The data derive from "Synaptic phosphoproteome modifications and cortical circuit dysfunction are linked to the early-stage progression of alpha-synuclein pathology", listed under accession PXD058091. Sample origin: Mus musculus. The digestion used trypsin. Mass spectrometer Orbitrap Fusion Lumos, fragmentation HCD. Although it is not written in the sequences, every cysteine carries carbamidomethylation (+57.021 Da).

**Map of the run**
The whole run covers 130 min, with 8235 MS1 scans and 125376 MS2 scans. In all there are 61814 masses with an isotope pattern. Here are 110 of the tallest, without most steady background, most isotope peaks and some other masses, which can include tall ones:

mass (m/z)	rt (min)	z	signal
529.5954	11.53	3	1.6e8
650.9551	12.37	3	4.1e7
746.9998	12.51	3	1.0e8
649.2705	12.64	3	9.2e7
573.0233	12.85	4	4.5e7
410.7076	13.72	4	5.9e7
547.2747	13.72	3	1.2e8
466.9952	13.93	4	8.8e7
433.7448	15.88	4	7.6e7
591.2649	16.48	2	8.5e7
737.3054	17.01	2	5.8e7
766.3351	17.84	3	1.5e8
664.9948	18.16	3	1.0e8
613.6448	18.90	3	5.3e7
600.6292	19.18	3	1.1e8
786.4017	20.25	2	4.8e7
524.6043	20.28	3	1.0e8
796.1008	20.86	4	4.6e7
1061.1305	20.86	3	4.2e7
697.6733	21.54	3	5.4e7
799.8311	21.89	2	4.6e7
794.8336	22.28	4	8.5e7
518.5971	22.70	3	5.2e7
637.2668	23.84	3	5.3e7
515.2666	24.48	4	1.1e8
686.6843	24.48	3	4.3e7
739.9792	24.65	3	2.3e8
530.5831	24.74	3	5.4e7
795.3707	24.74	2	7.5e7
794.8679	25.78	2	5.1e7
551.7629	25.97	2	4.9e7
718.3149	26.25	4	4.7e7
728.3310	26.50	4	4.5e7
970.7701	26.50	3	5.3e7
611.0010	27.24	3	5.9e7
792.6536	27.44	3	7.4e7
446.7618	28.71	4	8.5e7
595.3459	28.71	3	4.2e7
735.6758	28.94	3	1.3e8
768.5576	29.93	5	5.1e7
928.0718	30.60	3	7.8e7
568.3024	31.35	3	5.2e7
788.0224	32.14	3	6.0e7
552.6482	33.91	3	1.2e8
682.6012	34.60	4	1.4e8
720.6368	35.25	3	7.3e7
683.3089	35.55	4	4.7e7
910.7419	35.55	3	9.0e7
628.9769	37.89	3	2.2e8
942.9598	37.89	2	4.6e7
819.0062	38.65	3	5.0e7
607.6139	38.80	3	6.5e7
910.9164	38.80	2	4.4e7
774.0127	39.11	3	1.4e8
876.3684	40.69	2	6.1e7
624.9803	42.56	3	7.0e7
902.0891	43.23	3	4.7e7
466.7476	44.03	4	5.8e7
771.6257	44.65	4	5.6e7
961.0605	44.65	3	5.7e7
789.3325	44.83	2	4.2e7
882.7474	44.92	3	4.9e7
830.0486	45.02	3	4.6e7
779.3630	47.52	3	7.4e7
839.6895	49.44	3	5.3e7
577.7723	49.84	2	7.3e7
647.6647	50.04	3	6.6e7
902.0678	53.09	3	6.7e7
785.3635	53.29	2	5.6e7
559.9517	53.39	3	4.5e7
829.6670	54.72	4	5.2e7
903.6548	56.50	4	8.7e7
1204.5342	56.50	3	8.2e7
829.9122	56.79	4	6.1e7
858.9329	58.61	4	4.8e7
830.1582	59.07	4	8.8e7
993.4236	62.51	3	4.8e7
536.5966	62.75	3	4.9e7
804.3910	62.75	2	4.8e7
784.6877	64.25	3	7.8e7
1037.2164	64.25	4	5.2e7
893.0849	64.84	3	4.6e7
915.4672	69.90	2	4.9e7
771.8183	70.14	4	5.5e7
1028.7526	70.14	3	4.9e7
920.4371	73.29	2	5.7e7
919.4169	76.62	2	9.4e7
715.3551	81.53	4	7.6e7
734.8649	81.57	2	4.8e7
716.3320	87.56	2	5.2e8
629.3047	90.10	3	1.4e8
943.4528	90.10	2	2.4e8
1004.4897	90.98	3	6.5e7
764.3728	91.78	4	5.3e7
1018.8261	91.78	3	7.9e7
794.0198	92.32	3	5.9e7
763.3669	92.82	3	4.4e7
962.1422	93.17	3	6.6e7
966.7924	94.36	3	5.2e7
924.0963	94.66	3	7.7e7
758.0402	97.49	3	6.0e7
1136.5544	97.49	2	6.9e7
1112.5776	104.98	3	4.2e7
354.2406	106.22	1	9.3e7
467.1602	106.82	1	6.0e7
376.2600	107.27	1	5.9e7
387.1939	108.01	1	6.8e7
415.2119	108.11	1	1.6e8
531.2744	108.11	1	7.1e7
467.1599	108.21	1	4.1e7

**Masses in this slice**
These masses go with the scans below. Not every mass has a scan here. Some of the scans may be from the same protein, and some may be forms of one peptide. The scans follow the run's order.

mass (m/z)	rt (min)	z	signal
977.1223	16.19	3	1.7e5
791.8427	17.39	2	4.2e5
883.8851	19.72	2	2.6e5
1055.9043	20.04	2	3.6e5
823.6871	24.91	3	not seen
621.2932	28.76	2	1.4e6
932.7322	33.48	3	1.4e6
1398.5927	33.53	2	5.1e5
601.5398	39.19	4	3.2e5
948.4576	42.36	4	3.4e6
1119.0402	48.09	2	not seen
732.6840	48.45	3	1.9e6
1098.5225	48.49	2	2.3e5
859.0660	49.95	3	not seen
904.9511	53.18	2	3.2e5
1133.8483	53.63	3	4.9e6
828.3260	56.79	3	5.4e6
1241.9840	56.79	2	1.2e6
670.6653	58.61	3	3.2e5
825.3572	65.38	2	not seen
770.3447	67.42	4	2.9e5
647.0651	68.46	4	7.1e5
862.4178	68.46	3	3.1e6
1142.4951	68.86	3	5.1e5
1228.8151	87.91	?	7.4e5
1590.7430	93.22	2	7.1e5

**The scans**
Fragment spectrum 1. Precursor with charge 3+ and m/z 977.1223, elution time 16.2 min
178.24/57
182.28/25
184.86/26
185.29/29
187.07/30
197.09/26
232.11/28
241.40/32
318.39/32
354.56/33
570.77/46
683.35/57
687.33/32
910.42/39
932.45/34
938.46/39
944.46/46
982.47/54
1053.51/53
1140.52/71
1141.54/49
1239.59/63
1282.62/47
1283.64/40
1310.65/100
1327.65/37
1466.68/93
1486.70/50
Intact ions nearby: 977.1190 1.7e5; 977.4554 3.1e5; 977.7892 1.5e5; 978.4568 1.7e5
Ion assignments: {"187.07": "b2+", "570.77": "b12++", "683.35": "y6+", "944.46": "precursor-H3PO4+++", "982.47": "y9+", "1053.51": "y10+", "1140.52": "b12+", "1239.59": "b13+", "1310.65": "b14+", "1466.68": "b16-H3PO4+"}
Candidates:
1. GEATAERPGEAAVASS(ph)PSKANGQENGHVK: likely, 65%
2. GEATAERPGEAAVAS(ph)SPSKANGQENGHVK: unlikely, 15%
3. GEATAERPGEAAVASSPS(ph)KANGQENGHVK: unlikely, 10%
From: Myristoylated alanine-rich C-kinase substrate (Marcks, P26645)

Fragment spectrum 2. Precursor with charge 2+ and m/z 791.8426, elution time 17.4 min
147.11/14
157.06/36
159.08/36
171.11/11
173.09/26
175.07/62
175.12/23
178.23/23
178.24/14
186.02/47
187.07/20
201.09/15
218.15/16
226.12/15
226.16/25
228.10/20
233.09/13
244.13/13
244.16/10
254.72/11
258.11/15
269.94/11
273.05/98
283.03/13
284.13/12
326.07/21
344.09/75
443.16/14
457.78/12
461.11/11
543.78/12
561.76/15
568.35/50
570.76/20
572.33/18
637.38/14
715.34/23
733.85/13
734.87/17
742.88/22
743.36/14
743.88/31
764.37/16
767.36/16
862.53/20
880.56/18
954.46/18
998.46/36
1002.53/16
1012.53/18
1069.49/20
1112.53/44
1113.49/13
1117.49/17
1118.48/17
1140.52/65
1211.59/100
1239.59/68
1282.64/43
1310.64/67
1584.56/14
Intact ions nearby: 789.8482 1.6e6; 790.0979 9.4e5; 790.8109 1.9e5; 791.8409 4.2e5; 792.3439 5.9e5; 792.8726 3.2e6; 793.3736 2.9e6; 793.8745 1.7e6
Ion assignments: {"159.08": "a2+", "171.11": "internal AV", "173.09": "internal AT", "175.07": "y2-H3PO4+", "186.02": "y1+", "187.07": "b2+", "201.09": "internal EA", "226.12": "internal ATA-H2O", "244.13": "internal ATA", "258.11": "b3+", "273.05": "y2+", "284.13": "internal PGE", "326.07": "y3-H2O+", "344.09": "y3+", "443.16": "y4+", "561.76": "b12-H2O++", "570.76": "b12++", "715.34": "b7+", "998.46": "b10+", "1069.49": "b11+", "1112.53": "a12+", "1140.52": "b12+", "1211.59": "a13+", "1239.59": "b13+", "1282.64": "a14+", "1310.64": "b14+"}
Candidates:
1. GEATAERPGEAAVASS(ph): probable, 85%
2. GEATAERPGEAAVAS(ph)S: unlikely, 15%
From: Myristoylated alanine-rich C-kinase substrate (Marcks, P26645)

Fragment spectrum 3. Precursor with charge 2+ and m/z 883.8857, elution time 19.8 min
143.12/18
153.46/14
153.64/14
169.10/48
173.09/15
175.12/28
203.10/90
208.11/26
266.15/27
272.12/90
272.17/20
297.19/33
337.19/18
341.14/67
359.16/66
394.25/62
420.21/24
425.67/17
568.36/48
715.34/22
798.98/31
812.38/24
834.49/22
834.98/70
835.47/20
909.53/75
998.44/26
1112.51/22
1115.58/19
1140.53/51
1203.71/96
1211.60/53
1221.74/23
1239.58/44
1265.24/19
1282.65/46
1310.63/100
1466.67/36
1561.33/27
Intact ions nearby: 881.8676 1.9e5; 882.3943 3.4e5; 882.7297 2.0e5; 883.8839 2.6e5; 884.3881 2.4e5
Against scan 2, the neutral mass is about 184.09 Da heavier. The peaks in common include scan 2's b7+, b10+, b12+, b13+ and b14+.
Ion assignments: {"203.10": "y2+", "272.12": "y3-H3PO4+", "341.14": "b4-H2O+", "359.16": "b4+", "715.34": "b7+", "812.38": "b8+", "998.44": "b10+", "1140.53": "b12+", "1211.60": "a13+", "1239.58": "b13+", "1310.63": "b14+", "1466.67": "b16-H3PO4+"}
Candidates:
1. GEATAERPGEAAVASS(ph)PS: probable, 90%
From: Myristoylated alanine-rich C-kinase substrate (Marcks, P26645)

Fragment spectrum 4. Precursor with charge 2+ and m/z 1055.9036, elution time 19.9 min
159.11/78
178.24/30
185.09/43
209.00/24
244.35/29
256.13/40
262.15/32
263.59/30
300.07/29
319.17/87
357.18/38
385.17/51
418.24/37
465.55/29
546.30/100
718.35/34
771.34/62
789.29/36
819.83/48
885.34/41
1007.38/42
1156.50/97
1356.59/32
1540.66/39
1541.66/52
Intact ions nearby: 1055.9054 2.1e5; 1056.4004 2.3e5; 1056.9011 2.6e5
Ion assignments: {"159.11": "a2+", "185.09": "internal PS", "256.13": "b3-H2O+", "262.15": "y2+", "319.17": "y3+", "357.18": "b4-H2O+", "385.17": "internal PSEA", "418.24": "y4+", "546.30": "y6+", "718.35": "y8+", "819.83": "y17-H3PO4++", "885.34": "y9+"}
Candidates:
1. SVSTPSEAGS(ph)QDS(ph)GDGAVGSR: possible, 40%
2. SVSTPS(ph)EAGSQDS(ph)GDGAVGSR: unlikely, 25%
3. S(ph)VSTPSEAGSQDS(ph)GDGAVGSR: unlikely, 10%
4. SVS(ph)TPSEAGSQDS(ph)GDGAVGSR: unlikely, 5%
From: Cytoplasmic dynein 1 intermediate chain 2 (Dync1i2, O88487), if the peptide is right

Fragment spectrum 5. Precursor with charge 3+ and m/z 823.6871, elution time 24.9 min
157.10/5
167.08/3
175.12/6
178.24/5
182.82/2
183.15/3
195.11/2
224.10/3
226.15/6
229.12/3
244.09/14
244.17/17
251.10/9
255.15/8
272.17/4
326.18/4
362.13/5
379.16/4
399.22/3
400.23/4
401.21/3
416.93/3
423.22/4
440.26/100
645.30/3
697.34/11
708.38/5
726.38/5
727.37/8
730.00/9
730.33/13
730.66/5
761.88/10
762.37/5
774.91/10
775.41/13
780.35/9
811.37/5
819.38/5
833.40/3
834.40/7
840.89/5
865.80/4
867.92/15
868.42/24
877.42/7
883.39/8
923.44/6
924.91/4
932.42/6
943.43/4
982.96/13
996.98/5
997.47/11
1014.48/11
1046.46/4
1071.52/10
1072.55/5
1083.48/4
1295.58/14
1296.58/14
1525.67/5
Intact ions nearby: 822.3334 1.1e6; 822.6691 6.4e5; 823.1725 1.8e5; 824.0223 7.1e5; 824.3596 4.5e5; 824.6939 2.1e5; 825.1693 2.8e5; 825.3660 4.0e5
Ion assignments: {"175.12": "y1+", "244.09": "b3+", "255.15": "y2-NH3+", "272.17": "y2+", "326.18": "y3-NH3+", "440.26": "y4+", "727.37": "y14++", "761.88": "y15-H3PO4++", "867.92": "y17-H3PO4++", "868.42": "y17-H3PO4++ 13C", "877.42": "y9+", "982.96": "y19-H3PO4++", "1071.52": "y11+"}
Candidates:
1. GADYTEPDS(ph)PREPPGGAHDPAPR: confident, 99%
From: Voltage-dependent P/Q-type calcium channel subunit alpha-1A (Cacna1a, P97445)

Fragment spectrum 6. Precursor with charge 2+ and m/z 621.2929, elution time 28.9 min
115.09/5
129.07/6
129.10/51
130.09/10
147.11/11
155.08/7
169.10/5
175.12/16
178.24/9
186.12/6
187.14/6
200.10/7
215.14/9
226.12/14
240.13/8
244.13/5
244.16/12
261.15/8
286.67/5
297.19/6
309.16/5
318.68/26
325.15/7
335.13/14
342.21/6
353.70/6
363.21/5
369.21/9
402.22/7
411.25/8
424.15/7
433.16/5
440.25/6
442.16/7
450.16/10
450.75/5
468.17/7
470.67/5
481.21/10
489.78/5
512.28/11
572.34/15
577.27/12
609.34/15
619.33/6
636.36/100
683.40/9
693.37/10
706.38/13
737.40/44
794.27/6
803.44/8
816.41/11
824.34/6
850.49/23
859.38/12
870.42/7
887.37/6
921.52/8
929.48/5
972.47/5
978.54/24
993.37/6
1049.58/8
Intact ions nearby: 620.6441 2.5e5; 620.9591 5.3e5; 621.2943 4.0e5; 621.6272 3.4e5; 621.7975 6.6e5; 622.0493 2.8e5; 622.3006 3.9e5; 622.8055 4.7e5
Ion assignments: no assignments
Candidates: unknown

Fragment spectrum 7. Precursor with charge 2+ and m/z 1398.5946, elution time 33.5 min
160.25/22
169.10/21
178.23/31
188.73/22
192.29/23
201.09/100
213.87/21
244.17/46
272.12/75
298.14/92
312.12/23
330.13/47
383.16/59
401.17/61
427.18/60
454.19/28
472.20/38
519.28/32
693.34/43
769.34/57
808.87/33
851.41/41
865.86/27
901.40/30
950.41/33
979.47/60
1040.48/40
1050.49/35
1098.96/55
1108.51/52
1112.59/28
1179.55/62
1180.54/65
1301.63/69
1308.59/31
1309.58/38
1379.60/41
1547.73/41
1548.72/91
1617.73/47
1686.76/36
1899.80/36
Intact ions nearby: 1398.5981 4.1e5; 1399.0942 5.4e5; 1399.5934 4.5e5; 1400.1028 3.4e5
Ion assignments: {"169.10": "internal PA", "201.09": "b2+", "244.17": "y2+", "272.12": "b3+", "298.14": "internal AEP", "312.12": "internal EAE-H2O", "330.13": "internal EAE", "383.16": "b4-H2O+", "401.17": "b4+", "427.18": "internal EAEP", "454.19": "b5-H2O+", "472.20": "b5+", "519.28": "y5+", "693.34": "y7+", "769.34": "b8+", "808.87": "y18-H3PO4++", "851.41": "y9+", "979.47": "y11+", "1108.51": "y12+", "1179.55": "y13+", "1308.59": "y14+", "1309.58": "y14+ 13C", "1379.60": "y15+", "1547.73": "y17+"}
Candidates:
1. EAAEAEPAEPSS(ph)PAAEAEGASASSTSSPK: probable, 95%
From: Myristoylated alanine-rich C-kinase substrate (Marcks, P26645)

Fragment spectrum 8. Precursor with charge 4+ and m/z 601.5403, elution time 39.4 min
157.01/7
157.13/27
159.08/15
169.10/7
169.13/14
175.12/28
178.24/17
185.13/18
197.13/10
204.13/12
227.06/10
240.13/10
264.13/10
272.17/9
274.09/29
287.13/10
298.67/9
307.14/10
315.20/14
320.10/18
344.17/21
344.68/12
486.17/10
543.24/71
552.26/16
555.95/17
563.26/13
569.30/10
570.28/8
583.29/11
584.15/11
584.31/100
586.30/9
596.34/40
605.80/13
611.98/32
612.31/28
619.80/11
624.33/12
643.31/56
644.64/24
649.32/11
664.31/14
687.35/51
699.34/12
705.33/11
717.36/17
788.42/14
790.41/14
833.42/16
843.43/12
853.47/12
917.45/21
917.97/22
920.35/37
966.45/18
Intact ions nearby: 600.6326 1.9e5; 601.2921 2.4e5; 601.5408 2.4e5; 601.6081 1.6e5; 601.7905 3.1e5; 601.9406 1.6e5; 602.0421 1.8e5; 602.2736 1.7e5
Ion assignments: {"157.13": "a2+", "185.13": "b2+", "298.67": "y6++", "315.20": "y3+", "596.34": "y6+", "624.33": "y13++", "644.64": "y19+++", "833.42": "y17-H3PO4++", "853.47": "y9+", "917.45": "y19-H3PO4++", "966.45": "y19++"}
Candidates:
1. LATGEPAS(ph)PHDSLGHSGLPPSPAK: likely, 75%
2. LATGEPASPHDS(ph)LGHSGLPPSPAK: unlikely, 15%
From: Voltage-dependent P/Q-type calcium channel subunit alpha-1A (Cacna1a, P97445)

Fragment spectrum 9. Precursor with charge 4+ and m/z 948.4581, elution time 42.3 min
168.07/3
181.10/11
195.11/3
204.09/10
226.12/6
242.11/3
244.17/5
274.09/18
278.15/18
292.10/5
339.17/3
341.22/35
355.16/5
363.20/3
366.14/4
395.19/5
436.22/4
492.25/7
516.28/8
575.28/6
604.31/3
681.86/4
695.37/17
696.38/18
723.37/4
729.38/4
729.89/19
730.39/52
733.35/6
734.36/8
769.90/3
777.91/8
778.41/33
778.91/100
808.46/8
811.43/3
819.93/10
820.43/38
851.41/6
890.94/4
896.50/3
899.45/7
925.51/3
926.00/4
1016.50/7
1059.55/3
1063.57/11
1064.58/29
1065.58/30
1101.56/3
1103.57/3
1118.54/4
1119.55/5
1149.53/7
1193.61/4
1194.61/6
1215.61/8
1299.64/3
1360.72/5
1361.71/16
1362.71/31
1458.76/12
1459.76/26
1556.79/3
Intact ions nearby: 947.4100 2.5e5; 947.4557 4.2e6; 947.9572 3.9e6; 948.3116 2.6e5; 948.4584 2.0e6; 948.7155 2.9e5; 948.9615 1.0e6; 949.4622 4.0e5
Ion assignments: no assignments
Candidates: unidentified

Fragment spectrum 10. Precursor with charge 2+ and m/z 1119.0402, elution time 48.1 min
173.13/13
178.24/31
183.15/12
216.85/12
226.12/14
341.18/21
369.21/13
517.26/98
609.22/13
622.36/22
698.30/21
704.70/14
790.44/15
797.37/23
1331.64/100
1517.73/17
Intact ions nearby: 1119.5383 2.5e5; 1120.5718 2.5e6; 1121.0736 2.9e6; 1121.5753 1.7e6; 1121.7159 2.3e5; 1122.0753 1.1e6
Ion assignments: {"173.13": "a2+", "341.18": "b4-H3PO4+", "369.21": "internal PIAS", "517.26": "y5+", "622.36": "b7-H3PO4+", "1331.64": "y14+", "1517.73": "y16+"}
Candidates:
1. TVGT(ph)PIASVPGSTNTGTVPGSEK: possible, 45%
2. T(ph)VGTPIASVPGSTNTGTVPGSEK: unlikely, 10%
From: 26S proteasome non-ATPase regulatory subunit 1 (Psmd1, Q3TXS7), if the peptide is right

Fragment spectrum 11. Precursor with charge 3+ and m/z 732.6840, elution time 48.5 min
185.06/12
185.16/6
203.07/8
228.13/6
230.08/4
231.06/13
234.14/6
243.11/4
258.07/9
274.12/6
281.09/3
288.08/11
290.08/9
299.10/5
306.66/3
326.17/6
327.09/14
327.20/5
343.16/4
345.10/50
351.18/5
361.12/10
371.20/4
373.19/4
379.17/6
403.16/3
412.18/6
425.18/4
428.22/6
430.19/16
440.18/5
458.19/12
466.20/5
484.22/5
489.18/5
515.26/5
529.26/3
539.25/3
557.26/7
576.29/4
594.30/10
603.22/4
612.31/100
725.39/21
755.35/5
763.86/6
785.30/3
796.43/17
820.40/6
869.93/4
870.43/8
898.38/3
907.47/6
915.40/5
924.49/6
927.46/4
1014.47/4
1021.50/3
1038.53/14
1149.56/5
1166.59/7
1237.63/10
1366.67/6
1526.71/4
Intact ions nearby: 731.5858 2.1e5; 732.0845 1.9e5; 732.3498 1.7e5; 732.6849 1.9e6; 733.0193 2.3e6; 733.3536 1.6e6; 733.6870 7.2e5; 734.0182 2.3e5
Ion assignments: {"203.07": "a2+", "228.13": "internal GGI", "230.08": "internal DGG", "231.06": "b2+", "234.14": "y2+", "243.11": "internal QN", "274.12": "internal IC", "288.08": "b3+", "290.08": "internal CE", "306.66": "y6++", "327.09": "b4-H2O+", "327.20": "internal GGIV", "343.16": "internal DGGI", "345.10": "b4+", "361.12": "internal CEA", "371.20": "y3+", "373.19": "internal VIC", "379.17": "internal PSGH", "403.16": "internal ICE", "428.22": "y4+", "430.19": "a5+", "440.18": "b5-H2O+", "458.19": "b5+", "466.20": "internal PSGHS", "489.18": "internal CEAQ", "515.26": "y5+", "529.26": "a6+", "539.25": "b6-H2O+", "557.26": "b6+", "594.30": "y6-H2O+", "612.31": "y6+", "725.39": "y7+", "755.35": "y14-NH3++", "763.86": "y14++", "796.43": "y8+", "820.40": "y15++", "869.93": "y16++", "907.47": "y9-NH3+", "924.49": "y9+", "1021.50": "y10-NH3+", "1038.53": "y10+", "1149.56": "y11-NH3+", "1166.59": "y11+", "1237.63": "y12+", "1366.67": "y13+", "1526.71": "y14+"}
Candidates:
1. DDGGIVICEAQNQALPSGHSK: confident, 99%
From: Cell adhesion molecule 4 (Cadm4, Q8R464)

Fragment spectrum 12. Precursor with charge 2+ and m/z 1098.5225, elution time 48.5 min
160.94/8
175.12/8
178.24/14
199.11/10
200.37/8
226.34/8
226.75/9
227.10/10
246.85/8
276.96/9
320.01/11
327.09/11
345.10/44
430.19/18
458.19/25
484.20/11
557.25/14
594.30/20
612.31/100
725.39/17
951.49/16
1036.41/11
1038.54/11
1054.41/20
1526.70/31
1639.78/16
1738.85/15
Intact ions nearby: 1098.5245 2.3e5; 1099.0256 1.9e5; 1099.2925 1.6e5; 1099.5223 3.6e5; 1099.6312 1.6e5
Same neutral mass as scan 11, in a different charge state and at about the same time. The peaks in common include scan 11's b4+, b5+, b6+, y6+, y7+, y10+ and y14+.
Ion assignments: {"327.09": "b4-H2O+", "345.10": "b4+", "430.19": "a5+", "458.19": "b5+", "557.25": "b6+", "594.30": "y6-H2O+", "612.31": "y6+", "725.39": "y7+", "1038.54": "y10+", "1526.70": "y14+", "1639.78": "y15+", "1738.85": "y16+"}
Candidates:
1. DDGGIVICEAQNQALPSGHSK: probable, 90%
From: Cell adhesion molecule 4 (Cadm4, Q8R464)

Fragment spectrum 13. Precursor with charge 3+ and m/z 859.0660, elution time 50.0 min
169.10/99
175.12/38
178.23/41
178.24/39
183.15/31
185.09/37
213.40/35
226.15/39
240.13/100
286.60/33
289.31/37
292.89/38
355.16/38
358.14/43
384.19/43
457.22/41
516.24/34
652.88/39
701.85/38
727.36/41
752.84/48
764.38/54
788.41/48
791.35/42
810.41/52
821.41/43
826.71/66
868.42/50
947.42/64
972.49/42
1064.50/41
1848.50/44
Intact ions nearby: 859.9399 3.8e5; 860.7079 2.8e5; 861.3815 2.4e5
Ion assignments: no assignments
Candidates: not identified

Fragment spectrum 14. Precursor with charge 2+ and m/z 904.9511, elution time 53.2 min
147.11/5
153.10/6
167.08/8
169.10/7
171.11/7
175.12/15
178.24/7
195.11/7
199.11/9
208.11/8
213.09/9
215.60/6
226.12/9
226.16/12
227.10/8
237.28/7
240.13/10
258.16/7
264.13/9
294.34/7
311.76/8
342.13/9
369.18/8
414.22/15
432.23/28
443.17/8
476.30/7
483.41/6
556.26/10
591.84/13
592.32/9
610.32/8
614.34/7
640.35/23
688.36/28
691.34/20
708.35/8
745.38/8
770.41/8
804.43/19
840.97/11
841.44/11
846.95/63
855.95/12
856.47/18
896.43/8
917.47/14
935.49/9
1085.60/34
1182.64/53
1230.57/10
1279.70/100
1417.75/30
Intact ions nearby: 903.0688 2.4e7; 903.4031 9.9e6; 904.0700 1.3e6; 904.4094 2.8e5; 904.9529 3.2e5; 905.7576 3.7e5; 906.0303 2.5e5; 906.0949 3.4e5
Ion assignments: {"171.11": "internal IG", "175.12": "y1+", "195.11": "internal PP", "258.16": "b2-H2O+", "432.23": "b4-H3PO4+", "591.84": "y12++", "640.35": "y13++", "691.34": "y7+", "804.43": "y8+", "855.95": "precursor-H3PO4++", "896.43": "precursor-NH3++", "1085.60": "y11+", "1182.64": "y12+", "1279.70": "y13+"}
Candidates:
1. KFSS(ph)PPPLAIGTSSPSR: likely, 75%
2. KFS(ph)SPPPLAIGTSSPSR: unlikely, 15%
From: Ras-specific guanine nucleotide-releasing factor 1 (Rasgrf1, P27671)

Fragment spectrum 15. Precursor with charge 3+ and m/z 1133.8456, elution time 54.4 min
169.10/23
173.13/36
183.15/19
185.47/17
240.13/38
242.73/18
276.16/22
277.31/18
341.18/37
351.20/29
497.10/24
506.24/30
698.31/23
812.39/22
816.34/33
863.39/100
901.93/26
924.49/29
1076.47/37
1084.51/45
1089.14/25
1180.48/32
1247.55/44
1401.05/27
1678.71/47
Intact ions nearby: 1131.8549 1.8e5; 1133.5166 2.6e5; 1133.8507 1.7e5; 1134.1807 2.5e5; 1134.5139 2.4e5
Ion assignments: {"240.13": "b3-H3PO4+", "276.16": "y2+", "341.18": "b4-H3PO4+", "506.24": "y4+", "863.39": "y7+", "1076.47": "y20++", "1180.48": "y10+", "1247.55": "y24++", "1678.71": "y15+"}
Candidates:
1. T(ph)VGTPIASVPGSTN(deam)TGTVPGSEKDSDPMETEEK: likely, 80%
From: 26S proteasome non-ATPase regulatory subunit 1 (Psmd1, Q3TXS7), if the peptide is right

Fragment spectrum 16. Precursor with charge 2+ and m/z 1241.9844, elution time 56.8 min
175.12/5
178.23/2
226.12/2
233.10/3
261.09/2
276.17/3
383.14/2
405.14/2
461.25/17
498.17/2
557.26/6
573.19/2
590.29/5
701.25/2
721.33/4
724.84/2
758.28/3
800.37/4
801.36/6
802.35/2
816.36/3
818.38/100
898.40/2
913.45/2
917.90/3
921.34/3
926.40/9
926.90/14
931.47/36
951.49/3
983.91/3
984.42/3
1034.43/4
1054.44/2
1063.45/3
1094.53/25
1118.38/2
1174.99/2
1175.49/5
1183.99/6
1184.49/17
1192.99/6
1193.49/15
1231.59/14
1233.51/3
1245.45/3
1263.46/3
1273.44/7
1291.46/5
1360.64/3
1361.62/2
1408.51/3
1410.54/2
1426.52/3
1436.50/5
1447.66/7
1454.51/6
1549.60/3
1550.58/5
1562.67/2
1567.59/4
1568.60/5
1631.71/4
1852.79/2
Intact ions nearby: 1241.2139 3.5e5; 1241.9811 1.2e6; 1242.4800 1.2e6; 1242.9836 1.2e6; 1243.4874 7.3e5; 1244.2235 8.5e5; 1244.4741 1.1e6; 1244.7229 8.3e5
Ion assignments: {"175.12": "y1+", "233.10": "a2+", "261.09": "b2+", "276.17": "y2+", "405.14": "internal MGTD", "461.25": "y4+", "573.19": "b6-H2O+", "590.29": "y5+", "721.33": "y6+", "800.37": "y7-H2O+", "801.36": "y7-NH3+", "816.36": "y14-H3PO4++", "818.38": "y7+", "913.45": "y8-H2O+", "926.40": "y16-H3PO4++", "926.90": "y16-H3PO4++ 13C", "931.47": "y8+", "983.91": "y17-H3PO4++", "1094.53": "y9+", "1192.99": "precursor-H3PO4++", "1193.49": "precursor-H3PO4++ 13C", "1231.59": "y10+", "1291.46": "b12-H3PO4+", "1360.64": "y11+", "1447.66": "y12+", "1454.51": "b13-H3PO4+", "1562.67": "y13+", "1567.59": "b14-H3PO4+", "1568.60": "b14-H3PO4+ 13C", "1631.71": "y14-H3PO4+"}
Candidates:
1. EMGTDGYS(ph)DSEHYLPMEGQTR: confident, 99%
From: Voltage-dependent P/Q-type calcium channel subunit alpha-1A (Cacna1a, P97445)

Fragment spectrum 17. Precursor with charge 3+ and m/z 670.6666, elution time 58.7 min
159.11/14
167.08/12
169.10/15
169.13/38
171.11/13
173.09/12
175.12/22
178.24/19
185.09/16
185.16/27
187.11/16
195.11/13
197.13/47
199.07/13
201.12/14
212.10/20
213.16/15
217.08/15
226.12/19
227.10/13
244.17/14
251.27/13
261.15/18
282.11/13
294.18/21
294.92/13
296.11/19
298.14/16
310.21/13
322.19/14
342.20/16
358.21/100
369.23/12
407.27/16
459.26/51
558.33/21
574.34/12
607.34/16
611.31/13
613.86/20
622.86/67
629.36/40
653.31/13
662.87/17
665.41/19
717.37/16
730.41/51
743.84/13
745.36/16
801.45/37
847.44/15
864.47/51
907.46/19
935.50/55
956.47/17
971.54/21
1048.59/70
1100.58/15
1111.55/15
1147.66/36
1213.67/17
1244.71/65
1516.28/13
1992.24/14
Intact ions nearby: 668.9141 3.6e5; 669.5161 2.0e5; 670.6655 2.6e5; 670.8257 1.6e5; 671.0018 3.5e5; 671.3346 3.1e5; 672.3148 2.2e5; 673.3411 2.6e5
Ion assignments: {"159.11": "a2+", "169.10": "b2-H2O+", "187.11": "b2+", "261.15": "y2+", "298.14": "b3-H2O+", "358.21": "y3+", "459.26": "y4+", "558.33": "y5+", "607.34": "y12++", "629.36": "y6+", "662.87": "y13-NH3++", "730.41": "y7+", "801.45": "y8+", "971.54": "y10+", "1100.58": "y11+", "1111.55": "b11-H3PO4+", "1213.67": "y12+"}
Candidates:
1. VSES(ph)EGKLEGLATAVTPNK: likely, 70%
2. VS(ph)ESEGKLEGLATAVTPNK: unlikely, 30%
From: Oxysterol-binding protein-related protein 11 (Osbpl11, Q8CI95)

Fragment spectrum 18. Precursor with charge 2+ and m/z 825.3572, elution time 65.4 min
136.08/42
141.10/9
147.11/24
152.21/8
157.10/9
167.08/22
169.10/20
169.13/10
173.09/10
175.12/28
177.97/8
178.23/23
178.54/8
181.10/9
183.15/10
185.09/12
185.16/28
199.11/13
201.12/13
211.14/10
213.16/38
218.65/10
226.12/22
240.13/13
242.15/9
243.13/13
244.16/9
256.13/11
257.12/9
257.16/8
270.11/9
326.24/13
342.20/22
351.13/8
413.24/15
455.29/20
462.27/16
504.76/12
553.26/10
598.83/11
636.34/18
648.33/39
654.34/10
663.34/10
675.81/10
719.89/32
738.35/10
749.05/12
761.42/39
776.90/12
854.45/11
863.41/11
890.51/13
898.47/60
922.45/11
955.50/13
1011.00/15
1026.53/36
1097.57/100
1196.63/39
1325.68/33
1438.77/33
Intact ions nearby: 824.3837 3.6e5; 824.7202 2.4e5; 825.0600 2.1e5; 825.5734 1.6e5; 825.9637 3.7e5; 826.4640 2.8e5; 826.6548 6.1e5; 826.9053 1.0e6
Ion assignments: no assignments
Candidates: no confident match

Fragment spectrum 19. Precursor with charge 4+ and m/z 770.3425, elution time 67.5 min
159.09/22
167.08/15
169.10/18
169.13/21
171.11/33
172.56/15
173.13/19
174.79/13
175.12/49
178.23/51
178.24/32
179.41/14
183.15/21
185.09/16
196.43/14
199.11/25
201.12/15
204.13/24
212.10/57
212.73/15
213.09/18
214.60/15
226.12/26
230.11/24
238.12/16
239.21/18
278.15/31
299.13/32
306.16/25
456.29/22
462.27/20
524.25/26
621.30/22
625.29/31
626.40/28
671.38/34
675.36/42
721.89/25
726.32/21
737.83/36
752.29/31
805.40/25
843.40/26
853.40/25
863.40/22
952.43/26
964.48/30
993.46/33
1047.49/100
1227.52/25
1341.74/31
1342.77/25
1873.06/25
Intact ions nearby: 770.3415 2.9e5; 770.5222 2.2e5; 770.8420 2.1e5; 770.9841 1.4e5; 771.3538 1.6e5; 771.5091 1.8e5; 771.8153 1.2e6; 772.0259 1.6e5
Ion assignments: {"159.09": "immonium W", "175.12": "y1+", "306.16": "y2+", "524.25": "y9++", "621.30": "y5+", "737.83": "b13++", "1047.49": "y9+"}
Candidates:
1. TGTWS(ph)PERGPPIDMPNSQPNSQSVEMR: possible, 45%
2. T(ph)GTWSPERGPPIDMPNSQPNSQSVEMR: unlikely, 10%
3. TGT(ph)WSPERGPPIDMPNSQPNSQSVEMR: unlikely, 5%
From: Voltage-dependent P/Q-type calcium channel subunit alpha-1A (Cacna1a, P97445), if the peptide is right

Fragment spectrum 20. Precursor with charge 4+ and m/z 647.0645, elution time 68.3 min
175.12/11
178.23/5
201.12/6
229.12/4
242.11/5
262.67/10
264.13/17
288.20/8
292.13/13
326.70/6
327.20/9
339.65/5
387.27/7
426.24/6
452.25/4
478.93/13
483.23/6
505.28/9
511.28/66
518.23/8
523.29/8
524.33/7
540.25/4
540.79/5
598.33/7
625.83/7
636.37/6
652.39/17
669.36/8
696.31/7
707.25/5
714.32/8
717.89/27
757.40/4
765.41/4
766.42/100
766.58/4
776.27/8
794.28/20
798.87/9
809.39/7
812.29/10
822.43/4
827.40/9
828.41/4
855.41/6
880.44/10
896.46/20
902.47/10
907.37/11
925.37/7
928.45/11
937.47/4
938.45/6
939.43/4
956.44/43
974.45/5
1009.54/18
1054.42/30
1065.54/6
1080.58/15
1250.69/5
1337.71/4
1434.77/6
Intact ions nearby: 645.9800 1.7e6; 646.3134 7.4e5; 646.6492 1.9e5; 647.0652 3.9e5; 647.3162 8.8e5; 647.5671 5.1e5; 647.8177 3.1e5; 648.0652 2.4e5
Ion assignments: {"175.12": "y1+", "201.12": "internal SL", "242.11": "internal PSG", "262.67": "y4++", "288.20": "y2+", "326.70": "y6++", "387.27": "y3+", "426.24": "internal PSGLA", "452.25": "internal PPSGL", "478.93": "y14+++", "483.23": "b4-H3PO4+", "505.28": "y9++", "511.28": "y15+++", "523.29": "internal PPSGLA", "524.33": "y4+", "540.25": "b5-H3PO4+", "540.79": "y10++", "652.39": "y6+", "669.36": "y13++", "707.25": "b6-H2O+", "714.32": "b7-H3PO4+", "717.89": "y14++", "757.40": "y15-H2O++", "766.42": "y15++", "794.28": "b7-H2O+", "812.29": "b7+", "822.43": "y16-NH3++", "827.40": "b8-H3PO4+", "896.46": "y8+", "907.37": "b8-H2O+", "925.37": "b8+", "956.44": "b9-H3PO4+", "1009.54": "y9+", "1054.42": "b9+", "1080.58": "y10+", "1250.69": "y12+", "1337.71": "y13+", "1434.77": "y14+"}
Candidates:
1. RQES(ph)GSSLEPPSGLALEDGAHVLR: probable, 95%
From: Trafficking protein particle complex subunit 10 (Trappc10, Q3TLI0)

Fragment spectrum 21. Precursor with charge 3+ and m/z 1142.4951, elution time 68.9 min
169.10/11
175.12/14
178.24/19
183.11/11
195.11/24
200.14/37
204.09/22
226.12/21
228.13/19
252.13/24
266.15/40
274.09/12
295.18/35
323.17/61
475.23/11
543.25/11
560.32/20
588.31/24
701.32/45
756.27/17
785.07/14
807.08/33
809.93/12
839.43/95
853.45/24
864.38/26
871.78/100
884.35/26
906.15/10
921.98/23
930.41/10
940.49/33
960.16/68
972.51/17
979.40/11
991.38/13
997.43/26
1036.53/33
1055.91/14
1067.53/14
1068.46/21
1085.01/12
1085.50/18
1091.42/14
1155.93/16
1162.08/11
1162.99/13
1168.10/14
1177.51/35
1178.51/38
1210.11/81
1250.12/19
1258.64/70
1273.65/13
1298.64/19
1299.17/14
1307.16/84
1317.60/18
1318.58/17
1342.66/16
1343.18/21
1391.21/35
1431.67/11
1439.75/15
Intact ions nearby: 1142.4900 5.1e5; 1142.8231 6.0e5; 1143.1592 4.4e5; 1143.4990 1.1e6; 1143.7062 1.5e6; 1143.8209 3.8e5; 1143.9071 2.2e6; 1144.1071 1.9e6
Ion assignments: {"175.12": "y1+", "200.14": "a2+", "228.13": "b2+", "475.23": "y4+", "543.25": "b5+", "701.32": "y6+", "864.38": "y7+", "1177.51": "y10+", "1178.51": "y10+ 13C"}
Candidates:
1. NLNNSNLFSPVNHDSEDLAS(ph)PSEYPENGER: likely, 70%
2. NLNNSNLFS(ph)PVNHDSEDLASPSEYPENGER: unlikely, 10%
From: Nuclear pore complex protein Nup98-Nup96 (Nup98, Q6PFD9)

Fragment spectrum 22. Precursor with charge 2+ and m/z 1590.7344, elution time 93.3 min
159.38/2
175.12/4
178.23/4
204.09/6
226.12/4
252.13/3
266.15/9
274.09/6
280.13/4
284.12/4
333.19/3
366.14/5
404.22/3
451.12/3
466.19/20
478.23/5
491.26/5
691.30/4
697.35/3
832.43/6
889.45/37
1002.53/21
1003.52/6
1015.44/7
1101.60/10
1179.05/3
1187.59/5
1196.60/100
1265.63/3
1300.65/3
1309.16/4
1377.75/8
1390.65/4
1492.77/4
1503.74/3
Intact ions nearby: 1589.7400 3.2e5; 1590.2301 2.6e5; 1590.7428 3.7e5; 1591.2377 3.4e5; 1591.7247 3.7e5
Ion assignments: {"175.12": "y1+", "226.12": "internal PQ", "266.15": "internal PPA", "280.13": "b3-H3PO4+", "284.12": "internal PGE", "333.19": "y3+", "404.22": "y4+", "451.12": "internal S(ph)PGE", "466.19": "b5-H3PO4+", "478.23": "internal PPAPD", "491.26": "internal PQPPA", "691.30": "b7-H3PO4+", "832.43": "y10+", "889.45": "y11+", "1002.53": "y12+", "1101.60": "y13+", "1187.59": "y25-H2O++", "1196.60": "y25++", "1300.65": "y27-NH3++", "1309.16": "y27++", "1377.75": "y15+", "1492.77": "y16+"}
Candidates:
1. (ac)-AS(ph)PGEPQPPAPDTSSFDYLVIGGGSGGLASAR: probable, 90%
From: Glutathione reductase, mitochondrial (Gsr, P47791)

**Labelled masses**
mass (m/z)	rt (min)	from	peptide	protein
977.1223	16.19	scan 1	GEATAERPGEAAVASS(ph)PSKANGQENGHVK (site uncertain)	Marcks
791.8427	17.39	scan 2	GEATAERPGEAAVASS(ph) (site uncertain)	Marcks
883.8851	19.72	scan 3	GEATAERPGEAAVASS(ph)PS	Marcks
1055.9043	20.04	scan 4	SVSTPSEAGS(ph)QDS(ph)GDGAVGSR (only a guess)	Dync1i2, if the peptide is right
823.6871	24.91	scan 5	GADYTEPDS(ph)PREPPGGAHDPAPR	Cacna1a
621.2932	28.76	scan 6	no label	-
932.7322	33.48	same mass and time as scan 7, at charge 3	EAAEAEPAEPSS(ph)PAAEAEGASASSTSSPK	Marcks
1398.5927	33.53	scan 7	EAAEAEPAEPSS(ph)PAAEAEGASASSTSSPK	Marcks
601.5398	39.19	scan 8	LATGEPAS(ph)PHDSLGHSGLPPSPAK (site uncertain)	Cacna1a
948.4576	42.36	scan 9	no label	-
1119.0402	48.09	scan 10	TVGT(ph)PIASVPGSTNTGTVPGSEK (only a guess)	Psmd1, if the peptide is right
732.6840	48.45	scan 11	DDGGIVICEAQNQALPSGHSK	Cadm4
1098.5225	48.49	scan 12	DDGGIVICEAQNQALPSGHSK	Cadm4
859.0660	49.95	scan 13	no label	-
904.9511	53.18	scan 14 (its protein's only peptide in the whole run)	KFSS(ph)PPPLAIGTSSPSR (site uncertain)	Rasgrf1 (rests on one peptide)
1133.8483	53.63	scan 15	T(ph)VGTPIASVPGSTN(deam)TGTVPGSEKDSDPMETEEK (uncertain)	Psmd1, if the peptide is right
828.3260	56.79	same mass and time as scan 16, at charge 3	EMGTDGYS(ph)DSEHYLPMEGQTR	Cacna1a
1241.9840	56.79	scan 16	EMGTDGYS(ph)DSEHYLPMEGQTR	Cacna1a
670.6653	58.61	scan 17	VSES(ph)EGKLEGLATAVTPNK (site uncertain)	Osbpl11
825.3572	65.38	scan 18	no label	-
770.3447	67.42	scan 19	TGTWS(ph)PERGPPIDMPNSQPNSQSVEMR (only a guess)	Cacna1a, if the peptide is right
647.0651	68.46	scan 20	RQES(ph)GSSLEPPSGLALEDGAHVLR	Trappc10
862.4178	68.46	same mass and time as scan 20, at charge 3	RQES(ph)GSSLEPPSGLALEDGAHVLR	Trappc10
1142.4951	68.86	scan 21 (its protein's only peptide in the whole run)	NLNNSNLFSPVNHDSEDLAS(ph)PSEYPENGER (site uncertain)	Nup98 (rests on one peptide)
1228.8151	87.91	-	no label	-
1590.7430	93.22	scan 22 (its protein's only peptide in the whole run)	(ac)-AS(ph)PGEPQPPAPDTSSFDYLVIGGGSGGLASAR	Gsr (rests on one peptide)

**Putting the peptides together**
- Scans 1, 2, 3 and 7: 4 peptides of Myristoylated alanine-rich C-kinase substrate (Marcks, P26645). These scans cover residues 12-40 and 102-130 of its 309 residues.
- Scans 5, 8 and 16: 3 peptides of Voltage-dependent P/Q-type calcium channel subunit alpha-1A (Cacna1a, P97445). These scans cover residues 1031-1054, 2021-2041 and 2295-2317 of its 2368 residues. Scan 19 may belong here too.